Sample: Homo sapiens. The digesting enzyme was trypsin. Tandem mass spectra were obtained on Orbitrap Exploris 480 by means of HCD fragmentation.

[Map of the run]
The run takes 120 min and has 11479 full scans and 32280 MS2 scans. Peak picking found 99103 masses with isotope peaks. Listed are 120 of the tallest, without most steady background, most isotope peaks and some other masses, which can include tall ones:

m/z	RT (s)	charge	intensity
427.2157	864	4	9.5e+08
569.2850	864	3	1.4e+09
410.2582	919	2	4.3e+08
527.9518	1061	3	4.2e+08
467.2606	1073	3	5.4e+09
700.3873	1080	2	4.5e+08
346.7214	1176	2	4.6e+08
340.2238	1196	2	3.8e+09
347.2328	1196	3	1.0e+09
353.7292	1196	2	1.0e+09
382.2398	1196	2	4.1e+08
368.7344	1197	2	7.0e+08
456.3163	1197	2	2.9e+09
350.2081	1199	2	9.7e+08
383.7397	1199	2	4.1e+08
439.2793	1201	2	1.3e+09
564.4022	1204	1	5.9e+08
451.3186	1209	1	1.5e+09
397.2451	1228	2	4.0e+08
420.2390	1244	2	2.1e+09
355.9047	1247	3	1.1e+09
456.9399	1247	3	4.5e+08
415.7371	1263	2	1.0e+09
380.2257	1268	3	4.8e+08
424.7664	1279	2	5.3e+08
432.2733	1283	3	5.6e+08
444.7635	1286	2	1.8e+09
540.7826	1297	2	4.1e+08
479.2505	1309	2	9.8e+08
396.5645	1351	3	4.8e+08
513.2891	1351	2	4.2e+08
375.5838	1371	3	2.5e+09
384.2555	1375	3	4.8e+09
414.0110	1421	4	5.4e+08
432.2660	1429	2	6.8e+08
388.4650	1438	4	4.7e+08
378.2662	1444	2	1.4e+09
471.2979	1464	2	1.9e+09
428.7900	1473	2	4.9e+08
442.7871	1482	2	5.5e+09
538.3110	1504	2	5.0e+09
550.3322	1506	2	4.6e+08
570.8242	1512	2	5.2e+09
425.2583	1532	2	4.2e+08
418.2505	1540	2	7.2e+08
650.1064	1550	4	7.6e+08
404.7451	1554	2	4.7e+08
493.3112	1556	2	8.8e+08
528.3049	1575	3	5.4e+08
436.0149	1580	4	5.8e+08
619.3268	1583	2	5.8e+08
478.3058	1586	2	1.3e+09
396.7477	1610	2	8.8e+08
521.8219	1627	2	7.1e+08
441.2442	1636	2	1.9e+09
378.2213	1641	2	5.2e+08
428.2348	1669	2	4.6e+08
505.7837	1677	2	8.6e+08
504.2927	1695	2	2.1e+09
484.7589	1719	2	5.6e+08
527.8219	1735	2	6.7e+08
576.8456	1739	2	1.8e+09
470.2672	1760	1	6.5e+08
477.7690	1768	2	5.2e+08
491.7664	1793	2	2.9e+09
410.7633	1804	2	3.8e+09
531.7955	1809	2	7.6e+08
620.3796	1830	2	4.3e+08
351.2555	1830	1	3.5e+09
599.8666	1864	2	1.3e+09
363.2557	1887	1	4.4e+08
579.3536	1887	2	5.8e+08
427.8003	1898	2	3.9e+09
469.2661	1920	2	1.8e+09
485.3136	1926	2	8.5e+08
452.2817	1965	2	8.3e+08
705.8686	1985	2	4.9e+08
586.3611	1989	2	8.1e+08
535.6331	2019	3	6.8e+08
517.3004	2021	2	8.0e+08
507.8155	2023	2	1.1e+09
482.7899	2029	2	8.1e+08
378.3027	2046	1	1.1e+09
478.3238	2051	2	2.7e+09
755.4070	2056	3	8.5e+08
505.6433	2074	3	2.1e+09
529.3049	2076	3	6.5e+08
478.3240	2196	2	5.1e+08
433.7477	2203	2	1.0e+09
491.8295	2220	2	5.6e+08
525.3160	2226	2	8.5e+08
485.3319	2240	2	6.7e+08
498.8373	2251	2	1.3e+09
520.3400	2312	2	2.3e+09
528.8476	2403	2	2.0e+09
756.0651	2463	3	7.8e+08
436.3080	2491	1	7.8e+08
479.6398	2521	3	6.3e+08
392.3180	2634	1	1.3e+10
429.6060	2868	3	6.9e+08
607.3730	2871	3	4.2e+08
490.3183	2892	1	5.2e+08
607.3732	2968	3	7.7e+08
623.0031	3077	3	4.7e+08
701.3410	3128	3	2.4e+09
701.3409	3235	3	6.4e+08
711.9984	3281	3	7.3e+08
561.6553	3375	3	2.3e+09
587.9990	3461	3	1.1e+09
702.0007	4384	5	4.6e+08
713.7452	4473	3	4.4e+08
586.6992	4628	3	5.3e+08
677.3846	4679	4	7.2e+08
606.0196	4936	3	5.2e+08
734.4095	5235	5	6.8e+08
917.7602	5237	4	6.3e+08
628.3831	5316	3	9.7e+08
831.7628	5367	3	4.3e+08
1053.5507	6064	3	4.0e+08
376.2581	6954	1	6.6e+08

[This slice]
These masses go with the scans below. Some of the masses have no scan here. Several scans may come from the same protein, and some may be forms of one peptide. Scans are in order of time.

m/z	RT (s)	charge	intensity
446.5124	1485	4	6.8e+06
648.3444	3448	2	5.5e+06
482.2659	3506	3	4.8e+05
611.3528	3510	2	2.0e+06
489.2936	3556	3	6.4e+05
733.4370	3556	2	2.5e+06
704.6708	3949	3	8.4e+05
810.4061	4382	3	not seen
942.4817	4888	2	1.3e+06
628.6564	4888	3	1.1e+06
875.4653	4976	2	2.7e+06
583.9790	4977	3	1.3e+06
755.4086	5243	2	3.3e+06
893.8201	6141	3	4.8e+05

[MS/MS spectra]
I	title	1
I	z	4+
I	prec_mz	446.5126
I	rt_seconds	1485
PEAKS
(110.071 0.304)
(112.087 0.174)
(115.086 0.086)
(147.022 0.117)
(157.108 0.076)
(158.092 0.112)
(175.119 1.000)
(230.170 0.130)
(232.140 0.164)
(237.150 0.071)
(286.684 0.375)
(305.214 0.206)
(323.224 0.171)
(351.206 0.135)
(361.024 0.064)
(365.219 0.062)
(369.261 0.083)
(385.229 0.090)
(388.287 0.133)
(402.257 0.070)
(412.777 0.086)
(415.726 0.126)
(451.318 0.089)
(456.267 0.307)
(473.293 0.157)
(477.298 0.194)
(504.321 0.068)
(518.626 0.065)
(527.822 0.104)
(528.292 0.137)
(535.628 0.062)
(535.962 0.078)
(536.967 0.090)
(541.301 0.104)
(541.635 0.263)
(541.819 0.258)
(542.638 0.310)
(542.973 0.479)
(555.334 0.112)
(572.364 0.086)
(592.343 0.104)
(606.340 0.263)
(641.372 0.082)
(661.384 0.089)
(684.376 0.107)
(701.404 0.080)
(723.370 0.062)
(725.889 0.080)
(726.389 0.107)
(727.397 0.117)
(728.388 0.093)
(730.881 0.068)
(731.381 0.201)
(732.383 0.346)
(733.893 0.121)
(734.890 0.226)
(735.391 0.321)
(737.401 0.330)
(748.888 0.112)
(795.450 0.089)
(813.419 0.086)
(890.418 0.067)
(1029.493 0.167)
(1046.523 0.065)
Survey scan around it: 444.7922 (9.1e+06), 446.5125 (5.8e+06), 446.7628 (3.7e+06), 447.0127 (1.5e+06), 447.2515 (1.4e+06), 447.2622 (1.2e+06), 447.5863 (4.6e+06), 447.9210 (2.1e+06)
Top hit: [TMTpro]-K[TMTpro]SEEEVAARR
Confidence in the match: secure
Also possible: none
Protein: Lactotransferrin (LTF, P02788)
What each peak is: y1 at 175.12 | y3 at 402.26 | y4 at 473.29 | y4++ at 237.15 | y5 at 572.36 | y5++ at 286.68 | y6 at 701.40 | y6++ at 351.21 | y7++ at 415.73 | y9 at 1046.52 | b1++ at 369.26 | b2++ at 412.78 | b3++ at 477.30 | b4++ at 541.82 | b5++ at 606.34 | y1-H2O at 157.11 | y1-NH3 at 158.09 | y3-NH3 at 385.23 | y4-NH3 at 456.27 | y5-NH3 at 555.33 | y6-NH3 at 684.38 | y7-NH3 at 813.42 | y9-NH3 at 1029.49 | imm R-NH3 at 112.09 | cleaved tag at 305.21

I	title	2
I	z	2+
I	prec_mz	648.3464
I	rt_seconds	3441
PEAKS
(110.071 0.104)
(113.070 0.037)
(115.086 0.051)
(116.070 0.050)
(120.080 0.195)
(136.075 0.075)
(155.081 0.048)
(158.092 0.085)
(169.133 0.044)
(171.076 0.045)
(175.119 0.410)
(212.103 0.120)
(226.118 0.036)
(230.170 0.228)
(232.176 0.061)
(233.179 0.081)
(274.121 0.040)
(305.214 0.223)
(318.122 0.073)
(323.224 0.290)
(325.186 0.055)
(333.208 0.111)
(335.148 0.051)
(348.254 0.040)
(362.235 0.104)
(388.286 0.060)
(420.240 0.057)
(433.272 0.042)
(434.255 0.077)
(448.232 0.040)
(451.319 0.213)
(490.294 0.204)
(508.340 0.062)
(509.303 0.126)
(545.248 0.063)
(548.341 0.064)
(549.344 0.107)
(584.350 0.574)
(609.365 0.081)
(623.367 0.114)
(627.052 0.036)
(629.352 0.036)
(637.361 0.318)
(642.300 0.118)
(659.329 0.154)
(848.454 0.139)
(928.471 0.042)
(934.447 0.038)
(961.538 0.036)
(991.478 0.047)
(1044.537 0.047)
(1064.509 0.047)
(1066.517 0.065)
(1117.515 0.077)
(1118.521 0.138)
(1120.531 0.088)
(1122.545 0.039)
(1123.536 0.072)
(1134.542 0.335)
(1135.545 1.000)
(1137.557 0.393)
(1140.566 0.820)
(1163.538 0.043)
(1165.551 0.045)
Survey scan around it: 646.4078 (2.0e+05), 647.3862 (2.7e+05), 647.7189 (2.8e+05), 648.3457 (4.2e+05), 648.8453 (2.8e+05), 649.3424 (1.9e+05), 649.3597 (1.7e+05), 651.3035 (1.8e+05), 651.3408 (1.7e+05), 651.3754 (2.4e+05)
Top hit: [TMTpro]-GQFPNLC[Carbamidomethyl]R
Confidence in the match: secure
Also possible: none
Protein: Lactotransferrin (LTF, P02788)
What each peak is: y1 at 175.12 | y2 at 335.15 | y3 at 448.23 | y5 at 659.33 | y7 at 934.45 | b1 at 362.24 | b2 at 490.29 | b3 at 637.36 | b5 at 848.45 | b6 at 961.54 | y1-NH3 at 158.09 | y2-NH3 at 318.12 | y4-NH3 at 545.25 | y5-NH3 at 642.30 | a3 at 609.37 | int PNL at 325.19 | imm F at 120.08 | cleaved tag at 305.21

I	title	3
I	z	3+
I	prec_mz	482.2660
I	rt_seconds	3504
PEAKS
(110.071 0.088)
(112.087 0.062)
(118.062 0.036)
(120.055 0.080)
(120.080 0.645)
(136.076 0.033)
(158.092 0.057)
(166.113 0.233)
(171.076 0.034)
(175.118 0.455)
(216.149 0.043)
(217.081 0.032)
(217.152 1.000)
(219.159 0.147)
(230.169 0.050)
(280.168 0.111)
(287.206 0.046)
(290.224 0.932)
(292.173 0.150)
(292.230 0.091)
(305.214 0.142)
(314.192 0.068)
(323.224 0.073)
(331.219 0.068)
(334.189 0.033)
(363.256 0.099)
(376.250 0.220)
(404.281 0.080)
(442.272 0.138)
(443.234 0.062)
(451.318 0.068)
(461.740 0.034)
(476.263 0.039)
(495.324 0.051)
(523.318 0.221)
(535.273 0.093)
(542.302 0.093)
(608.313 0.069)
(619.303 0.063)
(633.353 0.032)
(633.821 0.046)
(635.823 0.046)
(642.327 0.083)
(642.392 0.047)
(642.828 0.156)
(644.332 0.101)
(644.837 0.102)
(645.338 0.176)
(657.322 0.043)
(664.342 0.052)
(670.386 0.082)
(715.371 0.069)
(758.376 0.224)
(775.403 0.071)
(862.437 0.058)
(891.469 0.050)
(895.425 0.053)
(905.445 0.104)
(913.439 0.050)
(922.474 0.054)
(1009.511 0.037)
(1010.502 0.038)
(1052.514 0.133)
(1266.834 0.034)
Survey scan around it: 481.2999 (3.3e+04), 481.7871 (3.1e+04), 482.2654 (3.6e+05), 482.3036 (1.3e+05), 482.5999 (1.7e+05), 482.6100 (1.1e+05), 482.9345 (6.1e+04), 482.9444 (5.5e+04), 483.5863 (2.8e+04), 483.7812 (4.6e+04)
Top hit: [TMTpro]-AFFSEVERR
Confidence in the match: secure
Also possible: none
Protein: Proliferation-associated protein 2G4 (PA2G4, Q9UQ80)
What each peak is: y1 at 175.12 | y2 at 331.22 | y2++ at 166.11 | y4++ at 280.17 | y6 at 775.40 | y7 at 922.47 | y7++ at 461.74 | y8++ at 535.27 | b1 at 376.25 | b2 at 523.32 | b3 at 670.39 | y1-NH3 at 158.09 | y2-NH3 at 314.19 | y3-NH3 at 443.23 | y4-NH3 at 542.30 | y6-NH3 at 758.38 | y7-NH3 at 905.45 | y8-NH3 at 1052.51 | a2 at 495.32 | a3 at 642.39 | precursor-H2O+++ at 476.26 | imm R-NH3 at 112.09 | imm F at 120.08 | cleaved tag at 305.21

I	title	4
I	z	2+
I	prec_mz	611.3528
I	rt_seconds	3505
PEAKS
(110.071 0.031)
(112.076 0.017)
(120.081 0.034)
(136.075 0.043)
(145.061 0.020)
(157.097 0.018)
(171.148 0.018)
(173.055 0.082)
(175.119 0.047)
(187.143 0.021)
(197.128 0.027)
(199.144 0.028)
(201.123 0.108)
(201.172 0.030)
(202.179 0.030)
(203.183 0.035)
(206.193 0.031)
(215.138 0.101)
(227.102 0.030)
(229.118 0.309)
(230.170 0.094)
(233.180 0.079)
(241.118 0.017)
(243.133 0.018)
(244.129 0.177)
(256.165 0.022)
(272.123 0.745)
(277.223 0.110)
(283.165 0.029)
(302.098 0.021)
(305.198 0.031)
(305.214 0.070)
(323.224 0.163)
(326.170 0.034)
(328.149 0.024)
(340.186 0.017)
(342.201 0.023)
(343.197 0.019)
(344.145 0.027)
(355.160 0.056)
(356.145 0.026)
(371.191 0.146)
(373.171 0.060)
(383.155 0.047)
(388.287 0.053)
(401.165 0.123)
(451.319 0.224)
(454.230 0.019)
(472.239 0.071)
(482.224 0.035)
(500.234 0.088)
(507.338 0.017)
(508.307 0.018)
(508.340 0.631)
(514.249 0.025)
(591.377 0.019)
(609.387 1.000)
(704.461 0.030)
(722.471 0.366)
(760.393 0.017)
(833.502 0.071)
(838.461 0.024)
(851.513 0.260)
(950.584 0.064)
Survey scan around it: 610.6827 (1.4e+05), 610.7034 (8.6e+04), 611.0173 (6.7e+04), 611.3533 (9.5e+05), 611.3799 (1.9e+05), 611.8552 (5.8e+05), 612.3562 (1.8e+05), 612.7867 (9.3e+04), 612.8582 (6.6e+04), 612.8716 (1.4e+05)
Top hit: DGVVEITGK[TMTpro]
Confidence in the match: secure
Also possible: none
Protein: Heat shock protein beta-1 (HSPB1, P04792)
What each peak is: y1 at 451.32 | y2 at 508.34 | y3 at 609.39 | y4 at 722.47 | y5 at 851.51 | y6 at 950.58 | b2 at 173.06 | b3 at 272.12 | b4 at 371.19 | b5 at 500.23 | y3-H2O at 591.38 | y4-H2O at 704.46 | y5-H2O at 833.50 | b5-H2O at 482.22 | a2 at 145.06 | a3 at 244.13 | a4 at 343.20 | a5 at 472.24 | int GV at 157.10 | int VV-CO at 171.15 | int IT-CO at 187.14 | int IT-H2O at 197.13 | int VV at 199.14 | int VE-CO at 201.12 | int IT at 215.14 | int VE at 229.12 | int EI at 243.13 | int GVV at 256.17 | int VEI at 342.20 | cleaved tag at 305.21

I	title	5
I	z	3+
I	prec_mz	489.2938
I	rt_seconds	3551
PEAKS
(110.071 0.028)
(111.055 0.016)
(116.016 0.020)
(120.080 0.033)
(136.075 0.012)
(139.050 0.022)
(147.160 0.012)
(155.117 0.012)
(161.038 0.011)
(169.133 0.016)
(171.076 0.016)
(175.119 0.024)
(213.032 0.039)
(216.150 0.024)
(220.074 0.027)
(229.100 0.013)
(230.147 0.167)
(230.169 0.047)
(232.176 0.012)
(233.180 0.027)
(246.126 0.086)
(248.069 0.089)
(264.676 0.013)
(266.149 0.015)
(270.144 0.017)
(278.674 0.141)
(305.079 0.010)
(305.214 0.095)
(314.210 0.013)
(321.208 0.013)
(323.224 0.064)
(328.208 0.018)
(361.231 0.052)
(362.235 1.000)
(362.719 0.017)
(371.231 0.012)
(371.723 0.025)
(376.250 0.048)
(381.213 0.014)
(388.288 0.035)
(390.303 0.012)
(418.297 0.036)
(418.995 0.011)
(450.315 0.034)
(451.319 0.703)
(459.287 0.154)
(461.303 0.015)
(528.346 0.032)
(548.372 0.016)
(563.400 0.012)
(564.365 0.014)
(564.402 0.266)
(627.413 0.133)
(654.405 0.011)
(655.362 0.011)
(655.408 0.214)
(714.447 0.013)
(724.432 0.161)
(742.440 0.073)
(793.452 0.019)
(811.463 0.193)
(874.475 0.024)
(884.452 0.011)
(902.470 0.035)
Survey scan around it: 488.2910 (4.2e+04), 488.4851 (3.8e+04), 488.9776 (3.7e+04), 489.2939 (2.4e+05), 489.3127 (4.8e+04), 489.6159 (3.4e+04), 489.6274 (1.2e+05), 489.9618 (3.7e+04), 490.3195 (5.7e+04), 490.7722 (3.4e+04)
Top hit: [TMTpro]-GPPVSC[Carbamidomethyl]IK[TMTpro]
Confidence in the match: secure
Also possible: none
Protein: Lactotransferrin (LTF, P02788)
What each peak is: y1 at 451.32 | y2 at 564.40 | y3 at 724.43 | y3++ at 362.72 | y4 at 811.46 | b1 at 362.24 | b2 at 459.29 | b4 at 655.41 | b5 at 742.44 | b6 at 902.47 | y4-H2O at 793.45 | b6-H2O at 884.45 | a3 at 528.35 | a4 at 627.41 | a5 at 714.45 | a6 at 874.48 | int SC[Carbamidomethyl]-CO at 220.07 | int SC[Carbamidomethyl] at 248.07 | int PPVS at 381.21 | cleaved tag at 305.21

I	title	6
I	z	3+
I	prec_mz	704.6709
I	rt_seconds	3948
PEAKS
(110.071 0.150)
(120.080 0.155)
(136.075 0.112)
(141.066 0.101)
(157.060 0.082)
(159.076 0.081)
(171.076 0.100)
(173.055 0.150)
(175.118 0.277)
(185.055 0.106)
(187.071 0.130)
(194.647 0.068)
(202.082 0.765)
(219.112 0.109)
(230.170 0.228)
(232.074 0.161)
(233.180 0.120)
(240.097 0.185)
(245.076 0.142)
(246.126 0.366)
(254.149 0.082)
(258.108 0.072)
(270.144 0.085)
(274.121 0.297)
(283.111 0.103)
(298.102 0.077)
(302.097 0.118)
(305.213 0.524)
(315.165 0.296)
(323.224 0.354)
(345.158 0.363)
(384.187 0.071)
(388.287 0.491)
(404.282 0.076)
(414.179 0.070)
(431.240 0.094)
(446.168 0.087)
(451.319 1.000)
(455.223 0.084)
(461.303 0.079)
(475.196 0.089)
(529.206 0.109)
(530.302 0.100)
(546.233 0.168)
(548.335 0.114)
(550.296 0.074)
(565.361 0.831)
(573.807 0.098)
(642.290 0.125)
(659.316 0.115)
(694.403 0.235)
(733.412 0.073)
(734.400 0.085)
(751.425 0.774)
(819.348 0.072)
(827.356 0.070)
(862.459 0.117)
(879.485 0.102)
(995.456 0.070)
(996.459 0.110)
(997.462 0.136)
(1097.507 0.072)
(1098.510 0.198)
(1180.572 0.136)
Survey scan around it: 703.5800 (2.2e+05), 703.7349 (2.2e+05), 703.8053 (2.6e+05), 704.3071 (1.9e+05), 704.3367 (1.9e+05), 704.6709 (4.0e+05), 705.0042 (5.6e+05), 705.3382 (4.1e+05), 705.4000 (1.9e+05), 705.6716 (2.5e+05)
Top hit: SNLC[Carbamidomethyl]ALC[Carbamidomethyl]IGDEQGENK[TMTpro]
Confidence in the match: secure
Also possible: none
Protein: Lactotransferrin (LTF, P02788)
What each peak is: y1 at 451.32 | y2 at 565.36 | y3 at 694.40 | y4 at 751.43 | y5 at 879.49 | y8 at 1180.57 | b2 at 202.08 | b3 at 315.17 | b4 at 475.20 | b5 at 546.23 | b6 at 659.32 | b7 at 819.35 | y2-NH3 at 548.34 | y4-H2O at 733.41 | y4-NH3 at 734.40 | y5-NH3 at 862.46 | y5-H2O++ at 431.24 | b2-NH3 at 185.06 | b5-NH3 at 529.21 | b6-NH3 at 642.29 | int GE-CO at 159.08 | int GD at 173.06 | int GE at 187.07 | int C[Carbamidomethyl]A at 232.07 | int EQ-H2O at 240.10 | int DE at 245.08 | int LC[Carbamidomethyl]-CO at 246.13 | int EQ at 258.11 | int LC[Carbamidomethyl] at 274.12 | int GDE at 302.10 | int LC[Carbamidomethyl]A at 345.16 | int C[Carbamidomethyl]IGD at 446.17 | cleaved tag at 305.21

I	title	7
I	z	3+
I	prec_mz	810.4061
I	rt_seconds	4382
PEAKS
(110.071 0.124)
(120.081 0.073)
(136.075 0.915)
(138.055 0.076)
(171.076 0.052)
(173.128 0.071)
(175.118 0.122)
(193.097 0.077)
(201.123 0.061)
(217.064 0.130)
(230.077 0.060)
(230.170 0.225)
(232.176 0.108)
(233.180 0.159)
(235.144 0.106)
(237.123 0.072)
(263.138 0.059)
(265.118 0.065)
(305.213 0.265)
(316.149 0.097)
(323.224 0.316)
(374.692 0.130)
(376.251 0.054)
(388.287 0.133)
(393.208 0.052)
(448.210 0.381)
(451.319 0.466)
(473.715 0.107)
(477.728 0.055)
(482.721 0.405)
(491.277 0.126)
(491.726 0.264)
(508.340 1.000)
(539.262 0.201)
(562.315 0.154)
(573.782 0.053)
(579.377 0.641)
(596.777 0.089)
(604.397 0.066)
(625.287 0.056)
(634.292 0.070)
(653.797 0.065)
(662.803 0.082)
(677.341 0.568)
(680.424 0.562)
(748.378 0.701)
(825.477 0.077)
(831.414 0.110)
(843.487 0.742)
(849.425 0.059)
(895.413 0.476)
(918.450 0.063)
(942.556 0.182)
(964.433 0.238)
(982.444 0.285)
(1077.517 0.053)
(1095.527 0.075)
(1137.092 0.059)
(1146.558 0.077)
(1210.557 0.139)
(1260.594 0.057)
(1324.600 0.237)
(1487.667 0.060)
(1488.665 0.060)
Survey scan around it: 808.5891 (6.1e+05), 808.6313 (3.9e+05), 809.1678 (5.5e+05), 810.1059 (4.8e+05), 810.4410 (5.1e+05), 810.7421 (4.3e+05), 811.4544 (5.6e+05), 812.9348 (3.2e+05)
Top hit: [TMTpro]-GEADAM[Oxidation]SLDGGYVYTAGK[TMTpro]
Confidence in the match: secure
Also possible: none
Protein: Lactotransferrin (LTF, P02788)
What each peak is: y1 at 451.32 | y2 at 508.34 | y3 at 579.38 | y4 at 680.42 | y5 at 843.49 | y6 at 942.56 | b2 at 491.28 | b3 at 562.32 | b4 at 677.34 | b5 at 748.38 | b6 at 895.41 | b7 at 982.44 | b8 at 1095.53 | b9 at 1210.56 | b11 at 1324.60 | b12 at 1487.67 | y5-H2O at 825.48 | b6-CH4SO at 831.41 | b7-CH4SO at 918.45 | b7-H2O at 964.43 | b8-H2O at 1077.52 | b9-CH4SO at 1146.56 | b11-CH4SO at 1260.59 | int SL-CO at 173.13 | int SL at 201.12 | int DGG at 230.08 | int YV-CO at 235.14 | int YT-CO at 237.12 | int YV at 263.14 | int YT at 265.12 | int SLD at 316.15 | imm Y at 136.08 | cleaved tag at 305.21 | b12 13C at 1488.67

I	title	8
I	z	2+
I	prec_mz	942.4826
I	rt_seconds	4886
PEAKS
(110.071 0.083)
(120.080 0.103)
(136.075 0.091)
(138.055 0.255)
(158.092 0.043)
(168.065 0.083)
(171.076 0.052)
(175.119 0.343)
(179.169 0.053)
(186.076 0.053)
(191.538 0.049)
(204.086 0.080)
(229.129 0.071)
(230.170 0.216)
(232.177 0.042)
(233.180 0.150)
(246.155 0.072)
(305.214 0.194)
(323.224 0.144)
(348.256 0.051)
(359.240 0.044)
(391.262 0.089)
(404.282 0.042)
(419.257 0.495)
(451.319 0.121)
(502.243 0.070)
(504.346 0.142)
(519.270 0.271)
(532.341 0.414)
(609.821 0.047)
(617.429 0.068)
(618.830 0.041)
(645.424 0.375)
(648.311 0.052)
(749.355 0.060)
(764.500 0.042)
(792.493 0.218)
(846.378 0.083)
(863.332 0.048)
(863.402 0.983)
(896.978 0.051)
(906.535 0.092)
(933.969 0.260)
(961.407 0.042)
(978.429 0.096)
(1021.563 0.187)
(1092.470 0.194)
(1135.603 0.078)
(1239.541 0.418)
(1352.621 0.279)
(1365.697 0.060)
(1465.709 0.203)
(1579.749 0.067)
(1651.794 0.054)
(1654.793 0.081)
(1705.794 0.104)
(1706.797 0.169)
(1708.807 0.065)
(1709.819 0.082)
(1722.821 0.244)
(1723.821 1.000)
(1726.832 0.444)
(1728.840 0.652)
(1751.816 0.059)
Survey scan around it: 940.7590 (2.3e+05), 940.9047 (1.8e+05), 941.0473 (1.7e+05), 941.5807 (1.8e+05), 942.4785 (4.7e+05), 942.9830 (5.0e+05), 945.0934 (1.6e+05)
Top hit: [TMTpro]-NLLFNDNTEC[Carbamidomethyl]LAR
Confidence in the match: secure
Also possible: none
Protein: Lactotransferrin (LTF, P02788)
What each peak is: y1 at 175.12 | y2 at 246.16 | y3 at 359.24 | y4 at 519.27 | y5 at 648.31 | y6 at 749.36 | y7 at 863.40 | y8 at 978.43 | y9 at 1092.47 | y10 at 1239.54 | y11 at 1352.62 | y12 at 1465.71 | b1 at 419.26 | b2 at 532.34 | b3 at 645.42 | b4 at 792.49 | b5 at 906.54 | b6 at 1021.56 | b7 at 1135.60 | b9 at 1365.70 | y1-NH3 at 158.09 | y2-NH3 at 229.13 | y4-NH3 at 502.24 | y7-NH3 at 846.38 | y8-NH3 at 961.41 | a1 at 391.26 | a2 at 504.35 | a3 at 617.43 | a4 at 764.50 | precursor-NH3++ at 933.97 | imm F at 120.08 | cleaved tag at 305.21

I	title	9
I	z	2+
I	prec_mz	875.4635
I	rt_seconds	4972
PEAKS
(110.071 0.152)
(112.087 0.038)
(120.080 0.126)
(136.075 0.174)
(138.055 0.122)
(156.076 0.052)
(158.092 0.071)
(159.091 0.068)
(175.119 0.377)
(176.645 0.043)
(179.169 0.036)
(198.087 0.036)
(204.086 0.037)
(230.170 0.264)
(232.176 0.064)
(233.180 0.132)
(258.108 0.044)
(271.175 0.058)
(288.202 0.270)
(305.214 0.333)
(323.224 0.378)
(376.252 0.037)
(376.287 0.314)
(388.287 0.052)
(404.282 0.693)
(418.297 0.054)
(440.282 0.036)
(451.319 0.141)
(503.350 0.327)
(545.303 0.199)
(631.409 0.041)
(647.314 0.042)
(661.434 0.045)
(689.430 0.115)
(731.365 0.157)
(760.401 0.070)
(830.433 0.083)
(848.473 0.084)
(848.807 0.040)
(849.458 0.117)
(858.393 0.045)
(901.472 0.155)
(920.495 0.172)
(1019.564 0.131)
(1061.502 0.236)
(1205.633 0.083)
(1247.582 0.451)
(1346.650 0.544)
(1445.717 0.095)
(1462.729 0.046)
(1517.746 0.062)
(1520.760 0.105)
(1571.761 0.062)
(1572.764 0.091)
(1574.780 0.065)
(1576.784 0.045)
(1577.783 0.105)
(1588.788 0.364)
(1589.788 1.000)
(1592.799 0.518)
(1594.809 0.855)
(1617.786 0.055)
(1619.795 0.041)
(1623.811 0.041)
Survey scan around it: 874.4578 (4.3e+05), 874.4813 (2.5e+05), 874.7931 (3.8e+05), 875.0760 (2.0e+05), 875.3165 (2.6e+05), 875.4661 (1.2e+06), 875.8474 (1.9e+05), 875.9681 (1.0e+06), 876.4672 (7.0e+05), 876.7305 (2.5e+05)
Top hit: [TMTpro]-VVWC[Carbamidomethyl]AVGEQELR
Confidence in the match: secure
Also possible: none
Protein: Lactotransferrin (LTF, P02788)
What each peak is: y1 at 175.12 | y2 at 288.20 | y4 at 545.30 | y6 at 731.37 | y7 at 830.43 | y8 at 901.47 | y9 at 1061.50 | y10 at 1247.58 | y11 at 1346.65 | b1 at 404.28 | b2 at 503.35 | b3 at 689.43 | b4 at 849.46 | b5 at 920.50 | b6 at 1019.56 | b8 at 1205.63 | b10 at 1462.73 | y1-NH3 at 158.09 | y2-NH3 at 271.18 | a1 at 376.29 | a3 at 661.43 | int EQ at 258.11 | imm R-NH3 at 112.09 | imm W at 159.09 | cleaved tag at 305.21

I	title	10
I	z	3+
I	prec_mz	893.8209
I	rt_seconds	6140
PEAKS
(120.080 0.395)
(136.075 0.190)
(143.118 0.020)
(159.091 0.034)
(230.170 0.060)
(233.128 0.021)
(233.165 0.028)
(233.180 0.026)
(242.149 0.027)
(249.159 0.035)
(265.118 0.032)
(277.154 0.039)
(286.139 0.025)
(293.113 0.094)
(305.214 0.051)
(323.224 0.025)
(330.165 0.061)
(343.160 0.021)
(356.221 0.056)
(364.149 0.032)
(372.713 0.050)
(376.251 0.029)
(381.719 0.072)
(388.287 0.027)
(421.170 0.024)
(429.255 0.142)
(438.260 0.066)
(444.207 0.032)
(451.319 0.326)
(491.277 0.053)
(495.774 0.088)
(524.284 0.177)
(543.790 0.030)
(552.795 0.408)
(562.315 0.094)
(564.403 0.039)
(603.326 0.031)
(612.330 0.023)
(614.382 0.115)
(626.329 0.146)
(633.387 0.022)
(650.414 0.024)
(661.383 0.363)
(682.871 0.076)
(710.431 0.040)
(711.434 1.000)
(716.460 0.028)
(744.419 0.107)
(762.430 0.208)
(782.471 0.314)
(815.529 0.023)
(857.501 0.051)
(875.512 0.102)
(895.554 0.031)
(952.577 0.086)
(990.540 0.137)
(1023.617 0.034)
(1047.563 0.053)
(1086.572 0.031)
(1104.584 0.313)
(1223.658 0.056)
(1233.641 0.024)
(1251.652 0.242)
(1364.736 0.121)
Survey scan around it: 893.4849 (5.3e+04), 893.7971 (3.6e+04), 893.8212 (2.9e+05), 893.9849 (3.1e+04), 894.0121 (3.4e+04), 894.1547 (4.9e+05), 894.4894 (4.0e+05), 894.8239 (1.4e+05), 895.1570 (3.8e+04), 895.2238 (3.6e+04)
Top hit: [TMTpro]-ADAVTLDGGFIYEAGLAPYK[TMTpro]
Confidence in the match: secure
Also possible: none
Protein: Lactotransferrin (LTF, P02788)
What each peak is: y1 at 451.32 | y2 at 614.38 | y3 at 711.43 | y3++ at 356.22 | y4 at 782.47 | y5 at 895.55 | y6 at 952.58 | y7 at 1023.62 | b1 at 376.25 | b2 at 491.28 | b3 at 562.32 | b4 at 661.38 | b5 at 762.43 | b6 at 875.51 | b7 at 990.54 | b8 at 1047.56 | b9 at 1104.58 | b10 at 1251.65 | b11 at 1364.74 | b5-H2O at 744.42 | b6-H2O at 857.50 | b9-H2O at 1086.57 | b10-H2O at 1233.64 | a4 at 633.39 | a10 at 1223.66 | int AGL at 242.15 | int IY-CO at 249.16 | int YE-CO at 265.12 | int IY at 277.15 | int DAV at 286.14 | int YE at 293.11 | int TLD at 330.17 | int LDGG at 343.16 | int YEA at 364.15 | int YEAG at 421.17 | imm F at 120.08 | imm Y at 136.08 | cleaved tag at 305.21

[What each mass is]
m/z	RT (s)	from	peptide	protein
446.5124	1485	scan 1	[TMTpro]-K[TMTpro]SEEEVAARR	LTF
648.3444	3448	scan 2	[TMTpro]-GQFPNLC[Carbamidomethyl]R	LTF
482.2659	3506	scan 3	[TMTpro]-AFFSEVERR	PA2G4
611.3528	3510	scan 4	DGVVEITGK[TMTpro]	HSPB1
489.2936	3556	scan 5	[TMTpro]-GPPVSC[Carbamidomethyl]IK[TMTpro]	LTF
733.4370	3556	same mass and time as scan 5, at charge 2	[TMTpro]-GPPVSC[Carbamidomethyl]IK[TMTpro]	LTF
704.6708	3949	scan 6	SNLC[Carbamidomethyl]ALC[Carbamidomethyl]IGDEQGENK[TMTpro]	LTF
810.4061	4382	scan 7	[TMTpro]-GEADAM[Oxidation]SLDGGYVYTAGK[TMTpro]	LTF
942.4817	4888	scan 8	[TMTpro]-NLLFNDNTEC[Carbamidomethyl]LAR	LTF
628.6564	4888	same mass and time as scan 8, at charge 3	[TMTpro]-NLLFNDNTEC[Carbamidomethyl]LAR	LTF
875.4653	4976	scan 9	[TMTpro]-VVWC[Carbamidomethyl]AVGEQELR	LTF
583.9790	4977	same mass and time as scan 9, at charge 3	[TMTpro]-VVWC[Carbamidomethyl]AVGEQELR	LTF
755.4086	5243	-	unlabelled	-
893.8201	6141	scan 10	[TMTpro]-ADAVTLDGGFIYEAGLAPYK[TMTpro]	LTF

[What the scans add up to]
- Scans 1, 2, 5, 6, 7, 8, 9 and 10: 8 peptides of Lactotransferrin (LTF, P02788). These scans cover residues 50-57, 73-92, 183-190, 352-361, 364-375, 406-423, 520-535 and 659-671 of its 710 residues.